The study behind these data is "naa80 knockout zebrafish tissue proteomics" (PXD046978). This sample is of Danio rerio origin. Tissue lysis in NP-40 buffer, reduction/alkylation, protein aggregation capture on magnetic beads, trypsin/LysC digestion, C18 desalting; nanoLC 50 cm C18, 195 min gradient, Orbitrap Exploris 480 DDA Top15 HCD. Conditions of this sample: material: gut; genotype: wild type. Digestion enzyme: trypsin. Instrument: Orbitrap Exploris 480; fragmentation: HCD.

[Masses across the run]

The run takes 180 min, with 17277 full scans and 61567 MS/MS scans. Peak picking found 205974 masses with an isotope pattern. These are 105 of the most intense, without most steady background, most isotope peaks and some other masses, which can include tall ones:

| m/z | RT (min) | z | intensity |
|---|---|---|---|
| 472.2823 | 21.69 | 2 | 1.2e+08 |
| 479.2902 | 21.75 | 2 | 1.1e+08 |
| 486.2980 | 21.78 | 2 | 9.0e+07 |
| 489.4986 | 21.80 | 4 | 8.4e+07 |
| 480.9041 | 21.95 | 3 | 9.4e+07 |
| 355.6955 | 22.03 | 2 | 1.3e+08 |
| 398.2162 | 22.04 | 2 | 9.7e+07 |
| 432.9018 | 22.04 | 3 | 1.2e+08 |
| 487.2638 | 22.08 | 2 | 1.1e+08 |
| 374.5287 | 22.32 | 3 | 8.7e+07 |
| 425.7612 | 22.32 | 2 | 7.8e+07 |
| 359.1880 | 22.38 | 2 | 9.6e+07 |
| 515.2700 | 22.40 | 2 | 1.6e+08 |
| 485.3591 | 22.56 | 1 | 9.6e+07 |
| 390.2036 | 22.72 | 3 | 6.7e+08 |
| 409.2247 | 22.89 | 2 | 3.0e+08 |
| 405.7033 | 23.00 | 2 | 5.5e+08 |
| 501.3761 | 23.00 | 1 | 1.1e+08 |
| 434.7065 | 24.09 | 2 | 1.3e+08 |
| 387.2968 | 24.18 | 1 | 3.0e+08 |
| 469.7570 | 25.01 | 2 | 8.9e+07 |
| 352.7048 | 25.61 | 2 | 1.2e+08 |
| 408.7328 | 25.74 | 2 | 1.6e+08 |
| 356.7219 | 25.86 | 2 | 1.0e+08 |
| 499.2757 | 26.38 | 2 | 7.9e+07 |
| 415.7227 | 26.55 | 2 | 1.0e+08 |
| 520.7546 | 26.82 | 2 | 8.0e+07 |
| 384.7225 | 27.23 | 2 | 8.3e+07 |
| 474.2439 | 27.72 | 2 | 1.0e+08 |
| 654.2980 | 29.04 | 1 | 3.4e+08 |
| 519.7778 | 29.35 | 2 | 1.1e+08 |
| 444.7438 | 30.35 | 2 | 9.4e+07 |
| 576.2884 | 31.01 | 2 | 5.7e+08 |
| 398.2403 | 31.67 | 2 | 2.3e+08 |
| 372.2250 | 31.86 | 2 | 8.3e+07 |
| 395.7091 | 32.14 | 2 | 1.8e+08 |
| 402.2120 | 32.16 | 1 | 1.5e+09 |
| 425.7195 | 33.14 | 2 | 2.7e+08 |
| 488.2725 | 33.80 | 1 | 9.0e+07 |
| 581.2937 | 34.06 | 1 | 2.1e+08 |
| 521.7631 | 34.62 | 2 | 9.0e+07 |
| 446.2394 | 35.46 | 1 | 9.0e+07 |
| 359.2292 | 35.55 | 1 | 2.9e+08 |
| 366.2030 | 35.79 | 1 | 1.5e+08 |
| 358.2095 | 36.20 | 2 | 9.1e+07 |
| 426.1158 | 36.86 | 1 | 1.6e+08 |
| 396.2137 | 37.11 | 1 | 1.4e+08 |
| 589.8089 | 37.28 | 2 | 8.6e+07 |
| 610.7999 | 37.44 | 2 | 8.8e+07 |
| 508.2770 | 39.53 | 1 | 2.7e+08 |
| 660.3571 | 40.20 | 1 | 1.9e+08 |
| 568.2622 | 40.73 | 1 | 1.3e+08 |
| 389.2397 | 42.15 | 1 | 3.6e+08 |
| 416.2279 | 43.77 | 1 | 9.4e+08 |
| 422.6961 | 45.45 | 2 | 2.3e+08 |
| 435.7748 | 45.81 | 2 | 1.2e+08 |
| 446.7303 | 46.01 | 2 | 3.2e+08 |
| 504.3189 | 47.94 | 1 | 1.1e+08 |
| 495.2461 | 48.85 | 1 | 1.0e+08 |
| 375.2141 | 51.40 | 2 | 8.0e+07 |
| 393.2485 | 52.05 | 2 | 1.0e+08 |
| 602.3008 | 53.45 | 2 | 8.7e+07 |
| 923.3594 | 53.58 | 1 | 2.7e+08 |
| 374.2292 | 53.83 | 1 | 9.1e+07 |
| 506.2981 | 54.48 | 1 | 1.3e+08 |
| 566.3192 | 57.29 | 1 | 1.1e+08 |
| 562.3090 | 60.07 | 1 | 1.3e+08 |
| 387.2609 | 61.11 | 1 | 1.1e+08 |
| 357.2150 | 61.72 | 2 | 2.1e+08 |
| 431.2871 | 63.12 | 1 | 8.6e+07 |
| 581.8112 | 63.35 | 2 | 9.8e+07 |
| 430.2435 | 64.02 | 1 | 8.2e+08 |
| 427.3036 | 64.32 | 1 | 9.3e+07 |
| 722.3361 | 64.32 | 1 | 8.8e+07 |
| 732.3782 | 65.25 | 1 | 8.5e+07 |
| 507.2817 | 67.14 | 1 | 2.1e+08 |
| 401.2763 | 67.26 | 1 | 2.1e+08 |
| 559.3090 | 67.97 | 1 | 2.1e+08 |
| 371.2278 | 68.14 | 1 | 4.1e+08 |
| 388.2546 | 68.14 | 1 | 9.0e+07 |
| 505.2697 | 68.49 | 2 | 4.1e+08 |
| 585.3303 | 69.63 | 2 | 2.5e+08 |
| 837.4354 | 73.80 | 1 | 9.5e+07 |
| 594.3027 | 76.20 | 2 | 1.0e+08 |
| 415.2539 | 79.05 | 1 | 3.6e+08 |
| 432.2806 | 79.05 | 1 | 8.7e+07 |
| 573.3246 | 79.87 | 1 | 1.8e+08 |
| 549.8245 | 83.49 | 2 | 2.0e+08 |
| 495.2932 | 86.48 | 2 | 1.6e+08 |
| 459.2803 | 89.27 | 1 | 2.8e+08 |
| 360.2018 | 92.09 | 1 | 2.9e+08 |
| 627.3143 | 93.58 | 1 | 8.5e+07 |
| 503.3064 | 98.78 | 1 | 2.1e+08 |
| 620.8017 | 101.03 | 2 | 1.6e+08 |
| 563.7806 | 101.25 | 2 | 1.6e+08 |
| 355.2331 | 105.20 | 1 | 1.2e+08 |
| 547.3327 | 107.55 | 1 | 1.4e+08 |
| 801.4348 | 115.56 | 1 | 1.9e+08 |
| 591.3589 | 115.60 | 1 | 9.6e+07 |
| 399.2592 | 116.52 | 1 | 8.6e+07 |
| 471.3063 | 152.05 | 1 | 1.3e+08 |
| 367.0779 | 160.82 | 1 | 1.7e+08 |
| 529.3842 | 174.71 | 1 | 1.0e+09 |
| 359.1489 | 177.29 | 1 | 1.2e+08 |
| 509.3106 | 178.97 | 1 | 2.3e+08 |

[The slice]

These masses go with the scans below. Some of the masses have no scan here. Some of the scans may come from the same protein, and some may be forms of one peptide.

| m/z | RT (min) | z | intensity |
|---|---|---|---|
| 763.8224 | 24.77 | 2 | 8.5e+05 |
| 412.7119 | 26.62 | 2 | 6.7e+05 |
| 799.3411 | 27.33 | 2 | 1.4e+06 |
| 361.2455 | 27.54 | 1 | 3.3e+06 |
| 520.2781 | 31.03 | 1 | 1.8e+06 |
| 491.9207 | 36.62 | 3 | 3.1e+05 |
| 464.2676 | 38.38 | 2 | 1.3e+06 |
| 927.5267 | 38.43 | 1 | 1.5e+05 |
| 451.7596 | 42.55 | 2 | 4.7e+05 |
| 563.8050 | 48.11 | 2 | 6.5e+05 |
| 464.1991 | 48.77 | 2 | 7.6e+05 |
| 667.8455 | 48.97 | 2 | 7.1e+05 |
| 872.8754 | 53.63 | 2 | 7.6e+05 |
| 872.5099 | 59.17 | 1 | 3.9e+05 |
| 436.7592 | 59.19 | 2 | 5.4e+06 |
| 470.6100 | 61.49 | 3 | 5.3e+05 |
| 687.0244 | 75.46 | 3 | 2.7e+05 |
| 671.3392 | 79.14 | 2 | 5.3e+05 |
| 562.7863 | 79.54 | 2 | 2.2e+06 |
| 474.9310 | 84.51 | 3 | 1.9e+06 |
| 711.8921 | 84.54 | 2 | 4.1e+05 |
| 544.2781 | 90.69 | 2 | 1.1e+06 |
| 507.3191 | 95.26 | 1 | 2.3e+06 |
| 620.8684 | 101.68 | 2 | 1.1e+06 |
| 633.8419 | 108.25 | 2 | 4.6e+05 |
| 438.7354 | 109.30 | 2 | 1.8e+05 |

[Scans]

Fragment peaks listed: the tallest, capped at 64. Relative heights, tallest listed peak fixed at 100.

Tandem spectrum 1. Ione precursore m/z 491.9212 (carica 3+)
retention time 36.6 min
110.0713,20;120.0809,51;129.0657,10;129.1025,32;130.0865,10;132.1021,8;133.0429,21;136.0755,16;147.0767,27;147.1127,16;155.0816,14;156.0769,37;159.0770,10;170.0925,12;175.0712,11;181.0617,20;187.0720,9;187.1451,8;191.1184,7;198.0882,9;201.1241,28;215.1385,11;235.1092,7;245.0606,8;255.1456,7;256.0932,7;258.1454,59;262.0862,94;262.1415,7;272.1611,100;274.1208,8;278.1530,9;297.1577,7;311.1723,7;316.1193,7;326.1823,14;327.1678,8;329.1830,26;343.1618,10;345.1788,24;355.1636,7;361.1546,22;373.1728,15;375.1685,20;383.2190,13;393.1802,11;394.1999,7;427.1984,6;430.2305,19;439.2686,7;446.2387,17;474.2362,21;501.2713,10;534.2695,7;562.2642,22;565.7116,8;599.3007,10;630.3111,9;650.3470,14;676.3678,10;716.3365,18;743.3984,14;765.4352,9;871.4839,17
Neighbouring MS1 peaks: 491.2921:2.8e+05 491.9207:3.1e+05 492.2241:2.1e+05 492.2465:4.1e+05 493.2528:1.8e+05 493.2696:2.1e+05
Identified fragments:
  147.1127 y1 +K
  262.1415 y2 +D
  430.2305 y4 +PA
  501.2713 y5 +A
  630.3111 y6 +E
  743.3984 y7 +L
  871.4839 y8 +K
  650.3470 y12++
  175.0712 b2 +SS
  129.1025 y1-H2O
  130.0865 y1-NH3
  147.0767 a2
Leading candidate: SSGEEIKLEAPADK - 0.90

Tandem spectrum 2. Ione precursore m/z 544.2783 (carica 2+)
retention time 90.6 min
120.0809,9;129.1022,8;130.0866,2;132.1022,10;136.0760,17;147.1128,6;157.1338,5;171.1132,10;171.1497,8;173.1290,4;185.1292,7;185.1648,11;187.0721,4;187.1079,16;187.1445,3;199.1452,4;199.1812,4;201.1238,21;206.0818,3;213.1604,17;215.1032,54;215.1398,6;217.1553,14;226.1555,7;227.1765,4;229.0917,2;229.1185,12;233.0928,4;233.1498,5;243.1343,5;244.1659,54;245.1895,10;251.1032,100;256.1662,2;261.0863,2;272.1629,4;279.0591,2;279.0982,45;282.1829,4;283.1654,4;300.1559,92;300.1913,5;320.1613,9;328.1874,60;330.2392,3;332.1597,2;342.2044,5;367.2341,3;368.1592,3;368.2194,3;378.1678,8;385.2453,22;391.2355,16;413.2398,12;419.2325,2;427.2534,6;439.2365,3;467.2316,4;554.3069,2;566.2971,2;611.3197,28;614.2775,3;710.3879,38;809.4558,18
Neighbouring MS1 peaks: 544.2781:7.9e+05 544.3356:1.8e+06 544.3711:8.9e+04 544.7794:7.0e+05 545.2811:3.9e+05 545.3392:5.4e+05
Identified fragments:
  147.1128 y1 +K
  244.1659 y2 +P
  391.2355 y3 +F
  611.3197 y5 +GY
  710.3879 y6 +V
  809.4558 y7 +V
  279.0982 b2 +DY
  378.1678 b3 +V
  129.1022 y1-H2O
  130.0866 y1-NH3
  226.1555 y2-H2O
  261.0863 b2-H2O
  251.1032 a2
  171.1497 internal VV-CO
  199.1452 internal VV
  256.1662 internal VVG
  320.1613 internal VGY
  368.1592 internal GYF
  419.2325 internal YVVG
  467.2316 internal VGYF
  120.0809 imm F
  136.0760 imm Y
Leading candidate: DYVVGYFPK - 0.99

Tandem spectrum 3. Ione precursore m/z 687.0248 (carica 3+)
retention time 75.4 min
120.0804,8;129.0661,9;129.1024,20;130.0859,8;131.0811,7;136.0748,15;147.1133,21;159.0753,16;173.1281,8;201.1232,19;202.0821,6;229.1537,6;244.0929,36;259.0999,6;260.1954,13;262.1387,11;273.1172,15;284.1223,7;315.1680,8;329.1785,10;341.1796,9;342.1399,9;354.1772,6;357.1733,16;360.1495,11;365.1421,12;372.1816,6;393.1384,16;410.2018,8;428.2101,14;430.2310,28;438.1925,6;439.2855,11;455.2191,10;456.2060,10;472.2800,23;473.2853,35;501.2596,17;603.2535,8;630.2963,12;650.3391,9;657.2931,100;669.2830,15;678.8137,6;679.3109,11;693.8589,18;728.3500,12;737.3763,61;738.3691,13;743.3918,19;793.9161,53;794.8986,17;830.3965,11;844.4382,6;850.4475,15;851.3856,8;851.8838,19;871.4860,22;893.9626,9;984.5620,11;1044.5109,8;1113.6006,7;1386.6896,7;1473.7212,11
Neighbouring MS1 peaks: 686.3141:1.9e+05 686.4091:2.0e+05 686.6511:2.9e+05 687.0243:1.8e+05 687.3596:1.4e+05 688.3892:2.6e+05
Against scan 1, this peptide measures about 585.31 Da heavier. The peaks in common include that scan's y1, y2, y4, y5, y6, y7, y8 and y12++.
Identified fragments:
  147.1133 y1 +K
  262.1387 y2 +D
  430.2310 y4 +PA
  501.2596 y5 +A
  630.2963 y6 +E
  743.3918 y7 +L
  871.4860 y8 +K
  984.5620 y9 +I
  1113.6006 y10 +E
  650.3391 y12++ +GE
  1386.6896 y13 +S
  693.8589 y13++
  1473.7212 y14 +S
  737.3763 y14++
  793.9161 y15++ +I
  850.4475 y16++ +L
  893.9626 y17++ +S
  159.0753 b2 +TG
  273.1172 b3 +N
  360.1495 b4 +S
  129.1024 y1-H2O
  130.0859 y1-NH3
  315.1680 y3-H2O
  342.1399 b4-H2O
  455.2191 b5-H2O
  456.2060 b5-NH3
  131.0811 a2
  173.1281 internal SL-CO
  201.1232 internal SL
  202.0821 internal NS
  259.0999 internal GNS
  284.1223 internal PAD
Leading candidate: TGNSLISSGEEIKLEAPADK - 0.99

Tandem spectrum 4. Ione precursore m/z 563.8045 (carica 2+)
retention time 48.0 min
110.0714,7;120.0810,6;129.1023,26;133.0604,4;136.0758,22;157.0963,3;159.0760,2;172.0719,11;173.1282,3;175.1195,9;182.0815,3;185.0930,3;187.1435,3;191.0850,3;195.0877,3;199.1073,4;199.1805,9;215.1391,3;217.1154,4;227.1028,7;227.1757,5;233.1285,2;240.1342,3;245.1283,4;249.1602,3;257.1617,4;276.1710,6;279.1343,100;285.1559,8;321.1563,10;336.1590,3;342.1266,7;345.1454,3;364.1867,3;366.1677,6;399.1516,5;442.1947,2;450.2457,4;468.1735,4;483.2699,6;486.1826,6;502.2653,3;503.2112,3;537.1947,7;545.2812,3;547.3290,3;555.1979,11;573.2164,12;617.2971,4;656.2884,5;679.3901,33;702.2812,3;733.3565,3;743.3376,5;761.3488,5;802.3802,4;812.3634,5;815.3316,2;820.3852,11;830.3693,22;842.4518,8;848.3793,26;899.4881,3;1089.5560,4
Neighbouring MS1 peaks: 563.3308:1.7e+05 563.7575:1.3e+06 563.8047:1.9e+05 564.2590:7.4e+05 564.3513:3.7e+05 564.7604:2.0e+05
Identified fragments:
  175.1195 y1 +R
  483.2699 y4 +PNP
  679.3901 y6 +PV
  842.4518 y7 +Y
  172.0719 b2 +GN
  285.1559 b3 +I
  257.1617 a3
  136.0758 imm Y
Leading candidate: GNIYPVPNPR - 0.99

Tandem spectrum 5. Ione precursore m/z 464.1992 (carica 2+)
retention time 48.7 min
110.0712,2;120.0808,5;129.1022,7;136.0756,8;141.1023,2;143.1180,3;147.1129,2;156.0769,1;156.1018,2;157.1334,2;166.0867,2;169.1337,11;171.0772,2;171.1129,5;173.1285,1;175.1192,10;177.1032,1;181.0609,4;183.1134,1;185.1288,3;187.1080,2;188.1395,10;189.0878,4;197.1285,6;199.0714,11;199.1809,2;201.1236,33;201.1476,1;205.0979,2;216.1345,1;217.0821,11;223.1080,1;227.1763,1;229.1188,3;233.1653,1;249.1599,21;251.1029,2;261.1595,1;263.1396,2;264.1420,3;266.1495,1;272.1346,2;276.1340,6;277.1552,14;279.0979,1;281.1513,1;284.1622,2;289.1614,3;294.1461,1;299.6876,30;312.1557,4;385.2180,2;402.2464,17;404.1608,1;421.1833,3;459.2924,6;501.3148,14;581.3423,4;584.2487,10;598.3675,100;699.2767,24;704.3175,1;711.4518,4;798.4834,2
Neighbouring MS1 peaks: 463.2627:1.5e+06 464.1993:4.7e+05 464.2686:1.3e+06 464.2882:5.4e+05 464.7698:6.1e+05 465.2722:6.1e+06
Identified fragments:
  175.1192 y1 +R
  421.1833 y3 +MD
  584.2487 y4 +Y
  699.2767 y5 +D
  229.1188 b2 +DI
  272.1346 y2-H2O
  404.1608 y3-NH3
  201.1236 a2
  136.0756 imm Y
Leading candidate: DIDYMDR - 0.60

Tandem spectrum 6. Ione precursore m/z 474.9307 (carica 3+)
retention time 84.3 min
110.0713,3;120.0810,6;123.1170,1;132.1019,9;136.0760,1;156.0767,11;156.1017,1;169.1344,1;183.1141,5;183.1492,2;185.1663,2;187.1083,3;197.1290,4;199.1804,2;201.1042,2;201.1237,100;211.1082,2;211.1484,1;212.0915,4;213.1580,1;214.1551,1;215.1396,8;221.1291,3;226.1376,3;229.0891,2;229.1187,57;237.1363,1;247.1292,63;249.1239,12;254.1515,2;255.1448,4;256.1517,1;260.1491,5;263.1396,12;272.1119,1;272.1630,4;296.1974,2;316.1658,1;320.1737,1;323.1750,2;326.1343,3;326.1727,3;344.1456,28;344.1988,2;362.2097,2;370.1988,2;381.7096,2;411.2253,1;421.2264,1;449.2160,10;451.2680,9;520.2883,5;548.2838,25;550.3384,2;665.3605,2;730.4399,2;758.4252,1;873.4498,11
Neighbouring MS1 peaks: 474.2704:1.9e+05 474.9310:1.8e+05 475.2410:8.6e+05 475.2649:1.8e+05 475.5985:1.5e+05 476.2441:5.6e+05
Identified fragments:
  156.0767 y1 +H
  255.1448 y2 +V
  451.2680 y4 +PV
  226.1376 y4++
  550.3384 y5 +V
  665.3605 y6 +D
  320.1737 b2 +RY
  449.2160 b3 +E
  548.2838 b4 +V
  323.1750 b5++ +P
  758.4252 b6 +I
  873.4498 b7 +D
  237.1363 y2-H2O
  421.2264 a3
  520.2883 a4
  110.0713 imm H
  136.0760 imm Y
Leading candidate: RYEVPIDVPVVH - 0.99

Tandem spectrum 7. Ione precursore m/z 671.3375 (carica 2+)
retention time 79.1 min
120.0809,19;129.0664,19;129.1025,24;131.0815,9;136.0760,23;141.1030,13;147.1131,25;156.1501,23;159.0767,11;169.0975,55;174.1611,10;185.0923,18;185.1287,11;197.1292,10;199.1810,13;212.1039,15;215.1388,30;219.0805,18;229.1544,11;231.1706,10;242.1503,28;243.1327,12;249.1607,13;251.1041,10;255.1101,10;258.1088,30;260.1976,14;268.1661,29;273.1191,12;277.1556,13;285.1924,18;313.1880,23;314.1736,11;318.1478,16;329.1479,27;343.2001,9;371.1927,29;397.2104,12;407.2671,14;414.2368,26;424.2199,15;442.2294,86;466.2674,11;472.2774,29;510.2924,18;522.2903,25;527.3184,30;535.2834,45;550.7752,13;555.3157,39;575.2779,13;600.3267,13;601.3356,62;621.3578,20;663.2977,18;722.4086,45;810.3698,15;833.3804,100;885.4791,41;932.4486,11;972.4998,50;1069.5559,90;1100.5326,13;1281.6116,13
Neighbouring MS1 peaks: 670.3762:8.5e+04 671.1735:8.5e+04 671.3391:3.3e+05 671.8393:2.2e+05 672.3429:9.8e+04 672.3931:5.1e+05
Identified fragments:
  147.1131 y1 +K
  260.1976 y2 +I
  407.2671 y3 +F
  522.2903 y4 +D
  621.3578 y5 +V
  722.4086 y6 +T
  885.4791 y7 +Y
  972.4998 y8 +S
  1069.5559 y9 +P
  535.2834 y9++
  159.0767 b2 +AS
  273.1191 b3 +N
  129.1025 y1-H2O
  255.1101 b3-H2O
  131.0815 a2
  663.2977 internal PSYTVD
  120.0809 imm F
  136.0760 imm Y
Leading candidate: ASNPSYTVDFIK - 0.99

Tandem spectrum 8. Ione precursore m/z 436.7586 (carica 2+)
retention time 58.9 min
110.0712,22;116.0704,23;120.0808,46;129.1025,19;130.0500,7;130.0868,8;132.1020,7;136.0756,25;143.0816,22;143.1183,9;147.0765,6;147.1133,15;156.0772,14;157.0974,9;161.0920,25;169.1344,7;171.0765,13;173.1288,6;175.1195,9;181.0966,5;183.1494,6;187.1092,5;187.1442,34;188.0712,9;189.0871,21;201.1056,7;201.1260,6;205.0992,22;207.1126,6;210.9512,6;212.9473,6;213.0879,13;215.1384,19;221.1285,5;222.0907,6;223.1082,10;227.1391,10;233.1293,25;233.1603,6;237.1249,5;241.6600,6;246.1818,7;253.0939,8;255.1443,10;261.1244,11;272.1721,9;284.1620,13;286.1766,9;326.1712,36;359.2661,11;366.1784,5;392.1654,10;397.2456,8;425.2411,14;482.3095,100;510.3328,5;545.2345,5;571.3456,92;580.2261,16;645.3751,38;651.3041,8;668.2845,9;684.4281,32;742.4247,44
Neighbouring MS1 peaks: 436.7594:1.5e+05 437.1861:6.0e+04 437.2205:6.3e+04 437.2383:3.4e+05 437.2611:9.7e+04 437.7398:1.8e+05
Identified fragments:
  147.1133 y1 +K
  246.1818 y2 +V
  359.2661 y3 +L
  571.3456 y5 +PD
  286.1766 y5++
  684.4281 y6 +L
  189.0871 b2 +ST
  129.1025 y1-H2O
  130.0868 y1-NH3
  171.0765 b2-H2O
  284.1620 b3-H2O
  161.0920 a2
  326.1712 internal LPD
  425.2411 internal PDLV
Leading candidate: STLPDLVK - 0.99

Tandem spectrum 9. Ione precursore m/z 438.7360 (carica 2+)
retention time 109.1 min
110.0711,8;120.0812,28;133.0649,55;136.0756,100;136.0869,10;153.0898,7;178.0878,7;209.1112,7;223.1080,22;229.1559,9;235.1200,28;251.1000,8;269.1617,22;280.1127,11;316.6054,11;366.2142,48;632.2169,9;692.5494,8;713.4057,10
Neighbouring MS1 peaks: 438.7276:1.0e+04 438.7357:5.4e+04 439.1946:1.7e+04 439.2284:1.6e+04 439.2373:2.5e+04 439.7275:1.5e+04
Identified fragments:
  269.1617 y2 +HL
  366.2142 y3 +P
  713.4057 y6 +SLF
  251.1000 b2 +YS
  223.1080 a2
  235.1200 internal PH
  110.0711 imm H
  120.0812 imm F
  136.0756 imm Y
Leading candidate: YSLFPHL - 0.95

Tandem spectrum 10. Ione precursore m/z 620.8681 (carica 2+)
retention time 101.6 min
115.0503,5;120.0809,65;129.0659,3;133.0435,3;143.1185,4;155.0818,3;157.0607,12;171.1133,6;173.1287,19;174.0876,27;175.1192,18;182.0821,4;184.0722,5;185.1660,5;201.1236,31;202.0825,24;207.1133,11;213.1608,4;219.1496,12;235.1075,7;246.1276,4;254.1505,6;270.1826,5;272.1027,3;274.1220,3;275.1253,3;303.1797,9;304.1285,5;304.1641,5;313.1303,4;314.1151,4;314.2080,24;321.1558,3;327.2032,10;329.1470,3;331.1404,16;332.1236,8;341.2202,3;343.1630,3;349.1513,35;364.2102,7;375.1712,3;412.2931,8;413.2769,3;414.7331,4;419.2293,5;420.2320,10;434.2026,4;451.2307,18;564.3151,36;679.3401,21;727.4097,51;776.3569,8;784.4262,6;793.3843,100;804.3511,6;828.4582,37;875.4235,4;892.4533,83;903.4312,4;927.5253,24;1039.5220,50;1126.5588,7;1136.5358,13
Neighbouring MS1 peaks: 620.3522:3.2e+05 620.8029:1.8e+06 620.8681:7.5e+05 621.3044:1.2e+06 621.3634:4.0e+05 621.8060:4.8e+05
Identified fragments:
  175.1192 y1 +R
  303.1797 y3 +AG
  727.4097 y7
  364.2102 y7++
  828.4582 y8 +T
  414.7331 y8++
  927.5253 y9 +V
  201.1236 b2 +SL
  314.2080 b3 +L
  413.2769 b4 +V
  173.1287 a2
Leading candidate: SLLVTPVLDAGR - 0.99

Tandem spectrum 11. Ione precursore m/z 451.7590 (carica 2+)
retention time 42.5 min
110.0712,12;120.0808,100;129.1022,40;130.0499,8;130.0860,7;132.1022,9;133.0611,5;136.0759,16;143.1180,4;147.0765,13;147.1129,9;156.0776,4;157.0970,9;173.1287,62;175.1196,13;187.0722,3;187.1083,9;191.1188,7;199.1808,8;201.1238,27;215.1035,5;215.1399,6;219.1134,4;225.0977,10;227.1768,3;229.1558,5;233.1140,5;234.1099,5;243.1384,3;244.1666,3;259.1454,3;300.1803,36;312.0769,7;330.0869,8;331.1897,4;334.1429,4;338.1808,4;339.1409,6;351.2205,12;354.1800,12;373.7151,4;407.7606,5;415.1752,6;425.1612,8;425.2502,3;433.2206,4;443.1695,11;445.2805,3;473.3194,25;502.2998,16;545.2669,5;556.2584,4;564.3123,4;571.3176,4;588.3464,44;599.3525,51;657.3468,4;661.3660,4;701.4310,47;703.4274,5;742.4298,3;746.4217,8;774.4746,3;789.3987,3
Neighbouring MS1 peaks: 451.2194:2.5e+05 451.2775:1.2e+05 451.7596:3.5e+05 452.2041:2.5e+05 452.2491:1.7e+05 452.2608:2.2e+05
Identified fragments:
  147.1129 y1 +K
  445.2805 y4 +AQV
  502.2998 y5 +G
  599.3525 y6 +P
  300.1803 y6++
  746.4217 y7 +F
  373.7151 y7++
  157.0970 b2 +GV
  130.0860 y1-NH3
  229.1558 y2-NH3
  243.1384 y5-NH3++
  129.1022 a2
  354.1800 internal PGAQ
  120.0808 imm F
Leading candidate: GVFPGAQVK - 0.99

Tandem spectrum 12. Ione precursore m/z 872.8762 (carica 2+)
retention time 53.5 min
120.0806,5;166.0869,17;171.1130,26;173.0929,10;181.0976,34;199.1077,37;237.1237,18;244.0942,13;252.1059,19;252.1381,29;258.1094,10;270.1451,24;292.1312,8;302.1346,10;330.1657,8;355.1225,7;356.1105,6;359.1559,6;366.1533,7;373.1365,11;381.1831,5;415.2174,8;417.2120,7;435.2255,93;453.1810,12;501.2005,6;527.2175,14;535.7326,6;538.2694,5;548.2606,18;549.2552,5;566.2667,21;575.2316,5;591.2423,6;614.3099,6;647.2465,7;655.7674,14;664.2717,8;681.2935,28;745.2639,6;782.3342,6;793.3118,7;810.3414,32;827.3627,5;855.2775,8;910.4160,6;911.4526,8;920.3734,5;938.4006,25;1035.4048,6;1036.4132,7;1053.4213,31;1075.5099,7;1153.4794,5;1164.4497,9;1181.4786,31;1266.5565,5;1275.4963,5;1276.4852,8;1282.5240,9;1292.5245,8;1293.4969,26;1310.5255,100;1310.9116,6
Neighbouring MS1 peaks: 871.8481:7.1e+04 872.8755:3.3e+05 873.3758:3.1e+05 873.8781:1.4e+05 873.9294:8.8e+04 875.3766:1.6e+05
Identified fragments:
  166.0869 y1 +F
  237.1237 y2 +A
  435.2255 y4 +PT
  252.1059 b2 +NH
  366.1533 b3 +N
  453.1810 b4 +S
  566.2667 b5 +I
  681.2935 b6 +D
  810.3414 b7 +E
  938.4006 b8 +Q
  1053.4213 b9 +D
  527.2175 b9++
  1181.4786 b10 +Q
  591.2423 b10++
  1310.5255 b11 +E
  655.7674 b11++
  417.2120 y4-H2O
  548.2606 b5-H2O
  664.2717 b6-NH3
  793.3118 b7-NH3
  920.3734 b8-H2O
  1035.4048 b9-H2O
  1036.4132 b9-NH3
  1164.4497 b10-NH3
  1292.5245 b11-H2O
  1293.4969 b11-NH3
  647.2465 b11-NH3++
  1282.5240 a11
  171.1130 internal PT-CO
  173.0929 internal TA
  181.0976 internal PT-H2O
  199.1077 internal PT
  244.0942 internal QD
  258.1094 internal EQ
  270.1451 internal PTA
  355.1225 internal DEQ-H2O
  373.1365 internal DEQ
  120.0806 imm F
Leading candidate: NHNSIDEQDQEPTAF - 0.99

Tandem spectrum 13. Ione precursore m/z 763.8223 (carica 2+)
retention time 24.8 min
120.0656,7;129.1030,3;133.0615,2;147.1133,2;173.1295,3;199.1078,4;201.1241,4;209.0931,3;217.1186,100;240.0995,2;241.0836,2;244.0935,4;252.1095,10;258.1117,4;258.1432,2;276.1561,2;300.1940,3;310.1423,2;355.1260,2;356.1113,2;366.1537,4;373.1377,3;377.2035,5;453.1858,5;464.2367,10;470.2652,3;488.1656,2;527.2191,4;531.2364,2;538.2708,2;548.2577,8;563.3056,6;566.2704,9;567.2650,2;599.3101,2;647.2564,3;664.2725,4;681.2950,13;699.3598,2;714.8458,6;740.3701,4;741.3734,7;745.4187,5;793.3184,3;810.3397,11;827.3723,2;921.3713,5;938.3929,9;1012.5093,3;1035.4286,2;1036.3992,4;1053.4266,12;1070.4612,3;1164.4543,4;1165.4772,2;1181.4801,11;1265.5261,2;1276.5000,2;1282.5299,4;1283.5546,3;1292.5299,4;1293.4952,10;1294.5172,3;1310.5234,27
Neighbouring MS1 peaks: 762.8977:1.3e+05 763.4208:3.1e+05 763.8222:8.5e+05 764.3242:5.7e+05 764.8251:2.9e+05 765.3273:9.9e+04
Against scan 12, this peptide measures about 218.11 Da lighter. The peaks in common include that scan's b5, b6, b7, b8, b9, b9++, b10 and b11. Shifted by that mass: scan 12's y4 to 217.1186 (y2 here).
Identified fragments:
  120.0656 y1 +T
  217.1186 y2 +P
  252.1095 b2 +NH
  366.1537 b3 +N
  453.1858 b4 +S
  566.2704 b5 +I
  681.2950 b6 +D
  810.3397 b7 +E
  938.3929 b8 +Q
  1053.4266 b9 +D
  527.2191 b9++
  1181.4801 b10 +Q
  1310.5234 b11 +E
  199.1078 y2-H2O
  548.2577 b5-H2O
  664.2725 b6-NH3
  793.3184 b7-NH3
  921.3713 b8-NH3
  1035.4286 b9-H2O
  1036.3992 b9-NH3
  1164.4543 b10-NH3
  1292.5299 b11-H2O
  1293.4952 b11-NH3
  647.2564 b11-NH3++
  538.2708 a5
  1282.5299 a11
  173.1295 internal SI-CO
  201.1241 internal SI
  244.0935 internal QD
  355.1260 internal DEQ-H2O
  373.1377 internal DEQ
  488.1656 internal DEQD
Leading candidate: NHNSIDEQDQEPT - 0.99

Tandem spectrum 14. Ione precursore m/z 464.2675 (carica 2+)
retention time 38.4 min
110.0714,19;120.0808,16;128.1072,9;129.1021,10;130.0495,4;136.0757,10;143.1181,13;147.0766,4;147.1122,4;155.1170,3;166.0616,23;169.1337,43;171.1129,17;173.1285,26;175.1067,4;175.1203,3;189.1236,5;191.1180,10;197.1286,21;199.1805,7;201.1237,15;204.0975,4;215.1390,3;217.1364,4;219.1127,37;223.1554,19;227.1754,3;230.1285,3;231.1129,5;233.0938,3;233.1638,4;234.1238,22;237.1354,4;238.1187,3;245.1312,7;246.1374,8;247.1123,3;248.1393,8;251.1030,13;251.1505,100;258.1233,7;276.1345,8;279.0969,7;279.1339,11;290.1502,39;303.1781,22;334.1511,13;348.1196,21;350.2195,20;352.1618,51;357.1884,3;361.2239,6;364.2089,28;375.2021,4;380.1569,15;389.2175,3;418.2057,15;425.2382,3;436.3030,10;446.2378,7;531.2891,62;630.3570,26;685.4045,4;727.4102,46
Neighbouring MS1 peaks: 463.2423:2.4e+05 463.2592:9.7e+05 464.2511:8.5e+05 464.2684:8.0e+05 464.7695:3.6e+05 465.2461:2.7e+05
Against scan 10, the neutral mass is about 313.20 Da lighter. The peaks in common include scan 10's y1, y3, y7 and y7++.
Identified fragments:
  175.1203 y1 +R
  303.1781 y3 +AG
  418.2057 y4 +D
  531.2891 y5 +L
  630.3570 y6 +V
  727.4102 y7 +P
  364.2089 y7++
  201.1237 b2 +VT
  173.1285 a2
  425.2382 internal PVLD
Leading candidate: VTPVLDAGR - 0.99

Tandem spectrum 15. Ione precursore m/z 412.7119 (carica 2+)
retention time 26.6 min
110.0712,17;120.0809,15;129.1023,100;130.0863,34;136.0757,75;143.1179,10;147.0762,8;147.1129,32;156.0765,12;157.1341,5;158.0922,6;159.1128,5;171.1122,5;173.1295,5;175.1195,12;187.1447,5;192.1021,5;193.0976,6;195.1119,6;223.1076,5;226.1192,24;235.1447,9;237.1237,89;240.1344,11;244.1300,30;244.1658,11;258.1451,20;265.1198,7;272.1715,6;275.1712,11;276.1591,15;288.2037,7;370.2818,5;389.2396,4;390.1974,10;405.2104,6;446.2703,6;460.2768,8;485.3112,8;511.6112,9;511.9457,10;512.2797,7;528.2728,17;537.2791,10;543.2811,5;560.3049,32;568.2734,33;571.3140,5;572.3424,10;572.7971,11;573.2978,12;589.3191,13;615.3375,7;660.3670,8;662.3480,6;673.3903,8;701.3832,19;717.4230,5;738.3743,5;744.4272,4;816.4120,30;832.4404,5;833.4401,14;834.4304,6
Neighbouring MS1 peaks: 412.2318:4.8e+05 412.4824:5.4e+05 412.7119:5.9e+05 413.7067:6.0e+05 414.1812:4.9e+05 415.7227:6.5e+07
Identified fragments: none made
Leading candidate: unknown

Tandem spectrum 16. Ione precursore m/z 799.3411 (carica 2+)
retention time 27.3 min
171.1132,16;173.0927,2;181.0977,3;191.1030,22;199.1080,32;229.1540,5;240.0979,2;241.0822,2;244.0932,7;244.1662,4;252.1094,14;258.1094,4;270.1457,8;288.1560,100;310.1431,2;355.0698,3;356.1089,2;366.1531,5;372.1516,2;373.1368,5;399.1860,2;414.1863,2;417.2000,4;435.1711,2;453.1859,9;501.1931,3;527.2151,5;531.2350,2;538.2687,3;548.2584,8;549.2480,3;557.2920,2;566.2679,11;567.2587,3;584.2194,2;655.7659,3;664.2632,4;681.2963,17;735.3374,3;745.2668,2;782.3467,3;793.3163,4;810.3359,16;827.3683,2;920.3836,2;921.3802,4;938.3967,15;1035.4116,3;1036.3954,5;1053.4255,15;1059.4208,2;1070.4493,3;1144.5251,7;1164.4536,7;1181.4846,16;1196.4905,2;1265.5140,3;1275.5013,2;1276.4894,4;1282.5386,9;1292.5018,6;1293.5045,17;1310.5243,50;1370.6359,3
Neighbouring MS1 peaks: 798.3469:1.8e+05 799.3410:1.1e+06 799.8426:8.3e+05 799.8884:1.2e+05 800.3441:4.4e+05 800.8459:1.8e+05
Against scan 13, the neutral mass is about 71.04 Da heavier. Recurring here: scan 13's b5, b6, b7, b8, b9, b9++, b10 and b11. Shifted by that mass: scan 13's y1 to 191.1030 (y2 here), y2 to 288.1560 (y3 here).
Identified fragments:
  191.1030 y2 +TA
  288.1560 y3 +P
  417.2000 y4 +E
  252.1094 b2 +NH
  366.1531 b3 +N
  453.1859 b4 +S
  566.2679 b5 +I
  681.2963 b6 +D
  810.3359 b7 +E
  938.3967 b8 +Q
  1053.4255 b9 +D
  527.2151 b9++
  1181.4846 b10 +Q
  1310.5243 b11 +E
  655.7659 b11++
  173.0927 y2-H2O
  270.1457 y3-H2O
  399.1860 y4-H2O
  435.1711 b4-H2O
  548.2584 b5-H2O
  549.2480 b5-NH3
  664.2632 b6-NH3
  793.3163 b7-NH3
  920.3836 b8-H2O
  921.3802 b8-NH3
  1035.4116 b9-H2O
  1036.3954 b9-NH3
  1164.4536 b10-NH3
  1293.5045 b11-NH3
  782.3467 a7
  1282.5386 a11
  171.1132 internal PT-CO
  181.0977 internal PT-H2O
  199.1080 internal PT
  240.0979 internal EQ-H2O
  244.0932 internal QD
  258.1094 internal EQ
  372.1516 internal QDQ
  373.1368 internal DEQ
  501.1931 internal EQDQ
Leading candidate: NHNSIDEQDQEPTA - 0.99

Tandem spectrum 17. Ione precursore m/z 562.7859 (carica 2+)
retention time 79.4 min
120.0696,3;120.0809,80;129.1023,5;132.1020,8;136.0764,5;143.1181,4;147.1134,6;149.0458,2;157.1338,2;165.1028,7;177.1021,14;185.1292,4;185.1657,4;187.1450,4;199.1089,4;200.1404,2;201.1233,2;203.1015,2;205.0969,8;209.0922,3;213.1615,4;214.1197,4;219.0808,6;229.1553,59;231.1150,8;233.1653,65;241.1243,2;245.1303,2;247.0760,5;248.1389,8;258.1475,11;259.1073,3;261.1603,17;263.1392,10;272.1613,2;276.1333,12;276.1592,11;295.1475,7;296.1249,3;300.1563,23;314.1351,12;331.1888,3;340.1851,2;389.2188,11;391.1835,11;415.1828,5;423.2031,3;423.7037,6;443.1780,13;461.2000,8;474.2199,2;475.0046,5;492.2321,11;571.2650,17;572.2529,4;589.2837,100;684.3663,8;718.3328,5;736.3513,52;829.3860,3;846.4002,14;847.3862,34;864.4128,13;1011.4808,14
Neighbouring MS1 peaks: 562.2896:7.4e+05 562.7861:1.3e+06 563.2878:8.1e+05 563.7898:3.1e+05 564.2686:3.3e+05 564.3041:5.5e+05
Identified fragments:
  147.1134 y1 +K
  276.1592 y2 +E
  391.1835 y3 +D
  492.2321 y4 +T
  589.2837 y5 +P
  295.1475 y5++
  736.3513 y6 +F
  864.4128 y7 +Q
  1011.4808 y8 +F
  261.1603 b2 +LF
  389.2188 b3 +Q
  129.1023 y1-H2O
  258.1475 y2-H2O
  474.2199 y4-H2O
  572.2529 y5-NH3
  846.4002 y7-H2O
  847.3862 y7-NH3
  423.7037 y7-H2O++
  233.1653 a2
  199.1089 internal PT
  245.1303 internal FP
  248.1389 internal FQ-CO
  276.1333 internal FQ
  296.1249 internal PTD-H2O
  314.1351 internal PTD
  423.2031 internal FQF
  443.1780 internal PTDE
  120.0809 imm F
Leading candidate: LFQFPTDEK - 0.99

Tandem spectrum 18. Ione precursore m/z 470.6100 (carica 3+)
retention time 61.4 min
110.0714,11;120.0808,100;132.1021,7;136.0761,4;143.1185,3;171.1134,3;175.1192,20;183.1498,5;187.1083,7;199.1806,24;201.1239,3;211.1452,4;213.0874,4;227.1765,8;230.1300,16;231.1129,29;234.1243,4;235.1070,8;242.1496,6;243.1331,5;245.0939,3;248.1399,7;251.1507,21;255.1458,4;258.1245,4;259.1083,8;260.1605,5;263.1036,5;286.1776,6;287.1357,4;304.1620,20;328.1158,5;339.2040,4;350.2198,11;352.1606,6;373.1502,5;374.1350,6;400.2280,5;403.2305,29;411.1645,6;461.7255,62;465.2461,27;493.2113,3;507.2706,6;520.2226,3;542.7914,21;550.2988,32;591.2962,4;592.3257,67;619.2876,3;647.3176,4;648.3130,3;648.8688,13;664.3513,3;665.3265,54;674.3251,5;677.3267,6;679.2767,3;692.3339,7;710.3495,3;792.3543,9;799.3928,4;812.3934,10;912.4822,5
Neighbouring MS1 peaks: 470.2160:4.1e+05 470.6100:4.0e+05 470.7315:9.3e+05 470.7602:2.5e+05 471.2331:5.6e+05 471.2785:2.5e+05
Identified fragments:
  175.1192 y1 +R
  400.2280 y6++
  507.2706 y8++ +VD
  542.7914 y9++ +A
  592.3257 y10++ +V
  648.8688 y11++ +I
  227.1765 b2 +LI
  255.1458 y2-NH3
  199.1806 a2
Leading candidate: LIVAVDREEIPR - 0.99

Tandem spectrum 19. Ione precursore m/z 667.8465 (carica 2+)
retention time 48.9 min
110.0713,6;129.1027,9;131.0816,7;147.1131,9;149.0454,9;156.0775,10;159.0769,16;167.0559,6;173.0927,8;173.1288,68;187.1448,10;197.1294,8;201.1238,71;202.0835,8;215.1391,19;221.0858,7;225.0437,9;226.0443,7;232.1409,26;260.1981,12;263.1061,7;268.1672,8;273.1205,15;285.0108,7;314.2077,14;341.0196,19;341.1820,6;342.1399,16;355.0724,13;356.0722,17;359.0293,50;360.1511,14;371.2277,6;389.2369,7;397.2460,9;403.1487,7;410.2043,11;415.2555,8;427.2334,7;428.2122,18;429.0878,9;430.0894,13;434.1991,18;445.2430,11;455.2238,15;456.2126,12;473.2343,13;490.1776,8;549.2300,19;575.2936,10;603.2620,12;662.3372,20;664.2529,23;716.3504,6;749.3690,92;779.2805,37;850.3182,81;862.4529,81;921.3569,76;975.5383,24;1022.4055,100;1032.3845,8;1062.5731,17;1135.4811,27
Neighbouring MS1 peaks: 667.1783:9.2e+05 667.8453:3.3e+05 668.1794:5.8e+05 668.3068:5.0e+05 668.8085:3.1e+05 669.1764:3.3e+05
Compared with scan 3, this peptide measures about 724.37 Da lighter. The peaks in common include that scan's b2, b3, b4 and y1. Moved by the same mass: that scan's y10 to 389.2369 (y3 here).
Identified fragments:
  147.1131 y1 +K
  260.1981 y2 +I
  389.2369 y3 +E
  662.3372 y6 +SGE
  749.3690 y7 +S
  862.4529 y8 +I
  975.5383 y9 +L
  1062.5731 y10 +S
  159.0769 b2 +TG
  273.1205 b3 +N
  360.1511 b4 +S
  473.2343 b5 +L
  129.1027 y1-H2O
  371.2277 y3-H2O
  342.1399 b4-H2O
  455.2238 b5-H2O
  456.2126 b5-NH3
  131.0816 a2
  445.2430 a5
  314.2077 internal SLI
  403.1487 internal SGEE
Leading candidate: TGNSLISSGEEIK - 0.99

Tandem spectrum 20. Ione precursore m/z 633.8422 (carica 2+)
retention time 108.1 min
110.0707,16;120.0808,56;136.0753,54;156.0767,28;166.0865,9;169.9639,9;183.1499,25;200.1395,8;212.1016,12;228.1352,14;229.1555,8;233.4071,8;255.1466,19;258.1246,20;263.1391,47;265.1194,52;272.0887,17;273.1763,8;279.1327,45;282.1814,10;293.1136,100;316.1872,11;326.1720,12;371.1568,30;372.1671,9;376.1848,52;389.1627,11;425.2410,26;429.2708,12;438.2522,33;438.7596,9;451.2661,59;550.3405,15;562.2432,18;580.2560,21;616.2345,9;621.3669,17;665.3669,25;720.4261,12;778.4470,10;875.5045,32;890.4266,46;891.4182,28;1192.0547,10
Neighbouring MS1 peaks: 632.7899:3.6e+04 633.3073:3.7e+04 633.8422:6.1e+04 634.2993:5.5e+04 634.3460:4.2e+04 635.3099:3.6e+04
Relative to scan 6, this peptide measures about 156.10 Da lighter. Shared peaks include scan 6's y1, y2, y4, y5 and y6. Moved by the same mass: scan 6's b3 to 293.1136 (b2 here).
Identified fragments:
  156.0767 y1 +H
  255.1466 y2 +V
  451.2661 y4 +PV
  550.3405 y5 +V
  665.3669 y6 +D
  778.4470 y7 +I
  875.5045 y8 +P
  438.2522 y8++
  293.1136 b2 +YE
  265.1194 a2
  326.1720 internal EVP
  425.2410 internal VPID
  110.0707 imm H
  136.0753 imm Y
Leading candidate: YEVPIDVPVVH - 0.99

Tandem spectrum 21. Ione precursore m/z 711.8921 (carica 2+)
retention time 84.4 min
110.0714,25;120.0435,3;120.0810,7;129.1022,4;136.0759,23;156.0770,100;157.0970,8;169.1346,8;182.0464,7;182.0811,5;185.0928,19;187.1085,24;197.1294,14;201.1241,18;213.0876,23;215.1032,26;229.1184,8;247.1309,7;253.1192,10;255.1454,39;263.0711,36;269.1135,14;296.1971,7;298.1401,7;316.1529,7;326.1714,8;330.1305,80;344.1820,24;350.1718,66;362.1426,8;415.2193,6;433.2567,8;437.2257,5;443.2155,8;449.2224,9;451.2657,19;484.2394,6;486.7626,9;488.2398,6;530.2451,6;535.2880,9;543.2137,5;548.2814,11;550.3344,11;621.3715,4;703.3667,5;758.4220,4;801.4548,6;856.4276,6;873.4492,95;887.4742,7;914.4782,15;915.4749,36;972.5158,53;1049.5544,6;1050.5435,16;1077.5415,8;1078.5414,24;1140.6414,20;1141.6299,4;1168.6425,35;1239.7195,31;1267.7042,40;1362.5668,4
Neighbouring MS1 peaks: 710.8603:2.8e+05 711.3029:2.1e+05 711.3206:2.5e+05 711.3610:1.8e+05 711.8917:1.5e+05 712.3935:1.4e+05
The same neutral mass as scan 6, at another charge and at about the same time. The peaks in common include that scan's b4, b6, b7, y1, y2, y4 and y5.
Identified fragments:
  156.0770 y1 +H
  255.1454 y2 +V
  451.2657 y4 +PV
  550.3344 y5 +V
  548.2814 b4
  758.4220 b6 +PI
  873.4492 b7 +D
  437.2257 b7++
  972.5158 b8 +V
  486.7626 b8++
  535.2880 b9++ +P
  1168.6425 b10 +V
  1267.7042 b11 +V
  433.2567 y4-H2O
  856.4276 b7-NH3
  1140.6414 a10
  169.1346 internal VP-CO
  187.1085 internal DV-CO
  197.1294 internal VP
  201.1241 internal EV-CO
  215.1032 internal DV
  229.1184 internal EV
  296.1971 internal VPV
  326.1714 internal EVP
  110.0714 imm H
  136.0759 imm Y
Leading candidate: RYEVPIDVPVVH - 0.99

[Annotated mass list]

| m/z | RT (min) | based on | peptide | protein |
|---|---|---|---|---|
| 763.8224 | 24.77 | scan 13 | NHNSIDEQDQEPT | gaa2 |
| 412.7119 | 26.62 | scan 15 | unlabelled | - |
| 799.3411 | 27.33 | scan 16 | NHNSIDEQDQEPTA | gaa2 |
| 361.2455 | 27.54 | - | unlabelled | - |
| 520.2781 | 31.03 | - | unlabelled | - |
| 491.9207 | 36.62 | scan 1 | SSGEEIKLEAPADK | gaa2 |
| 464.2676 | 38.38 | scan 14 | VTPVLDAGR | gaa2 |
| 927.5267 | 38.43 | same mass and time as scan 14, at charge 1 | VTPVLDAGR | gaa2 |
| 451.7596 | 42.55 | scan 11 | GVFPGAQVK | l2hgdh |
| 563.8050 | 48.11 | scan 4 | GNIYPVPNPR | l2hgdh |
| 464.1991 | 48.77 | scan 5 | DIDYMDR (uncertain) | gaa2, if the peptide is right |
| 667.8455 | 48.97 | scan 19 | TGNSLISSGEEIK | gaa2 |
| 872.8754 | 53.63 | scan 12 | NHNSIDEQDQEPTAF | gaa2 |
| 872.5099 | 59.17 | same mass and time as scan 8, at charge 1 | STLPDLVK | gaa2 |
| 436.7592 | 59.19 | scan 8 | STLPDLVK | gaa2 |
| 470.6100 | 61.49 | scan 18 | LIVAVDREEIPR | l2hgdh |
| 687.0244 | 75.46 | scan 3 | TGNSLISSGEEIKLEAPADK | gaa2 |
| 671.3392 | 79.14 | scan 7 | ASNPSYTVDFIK | gaa2 |
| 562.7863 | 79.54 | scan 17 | LFQFPTDEK | gaa2 |
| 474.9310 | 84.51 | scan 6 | RYEVPIDVPVVH | gaa2 |
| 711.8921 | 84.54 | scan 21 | RYEVPIDVPVVH | gaa2 |
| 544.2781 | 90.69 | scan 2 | DYVVGYFPK | gaa2 |
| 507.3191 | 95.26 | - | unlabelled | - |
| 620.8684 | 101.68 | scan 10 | SLLVTPVLDAGR | gaa2 |
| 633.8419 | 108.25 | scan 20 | YEVPIDVPVVH | gaa2 |
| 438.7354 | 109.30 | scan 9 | YSLFPHL | gaa2 |

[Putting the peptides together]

- Scans 1, 2, 3, 6, 7, 8, 9, 10, 12, 13, 14, 16, 17, 19, 20 and 21: 15 peptides of Lysosomal alpha-glucosidase isoform X1 (gaa2, A0A8M3AXU8). These scans cover residues 222-233, 236-247, 454-461, 705-719, 735-741, 760-768, 781-801 and 809-828 of its 966 residues. Scan 5 may belong here too.
- Scans 4, 11 and 18: 3 peptides of L-2-hydroxyglutarate dehydrogenase, mitochondrial (l2hgdh, B8A6D3). These scans cover residues 126-137, 287-296 and 364-372 of its 452 residues.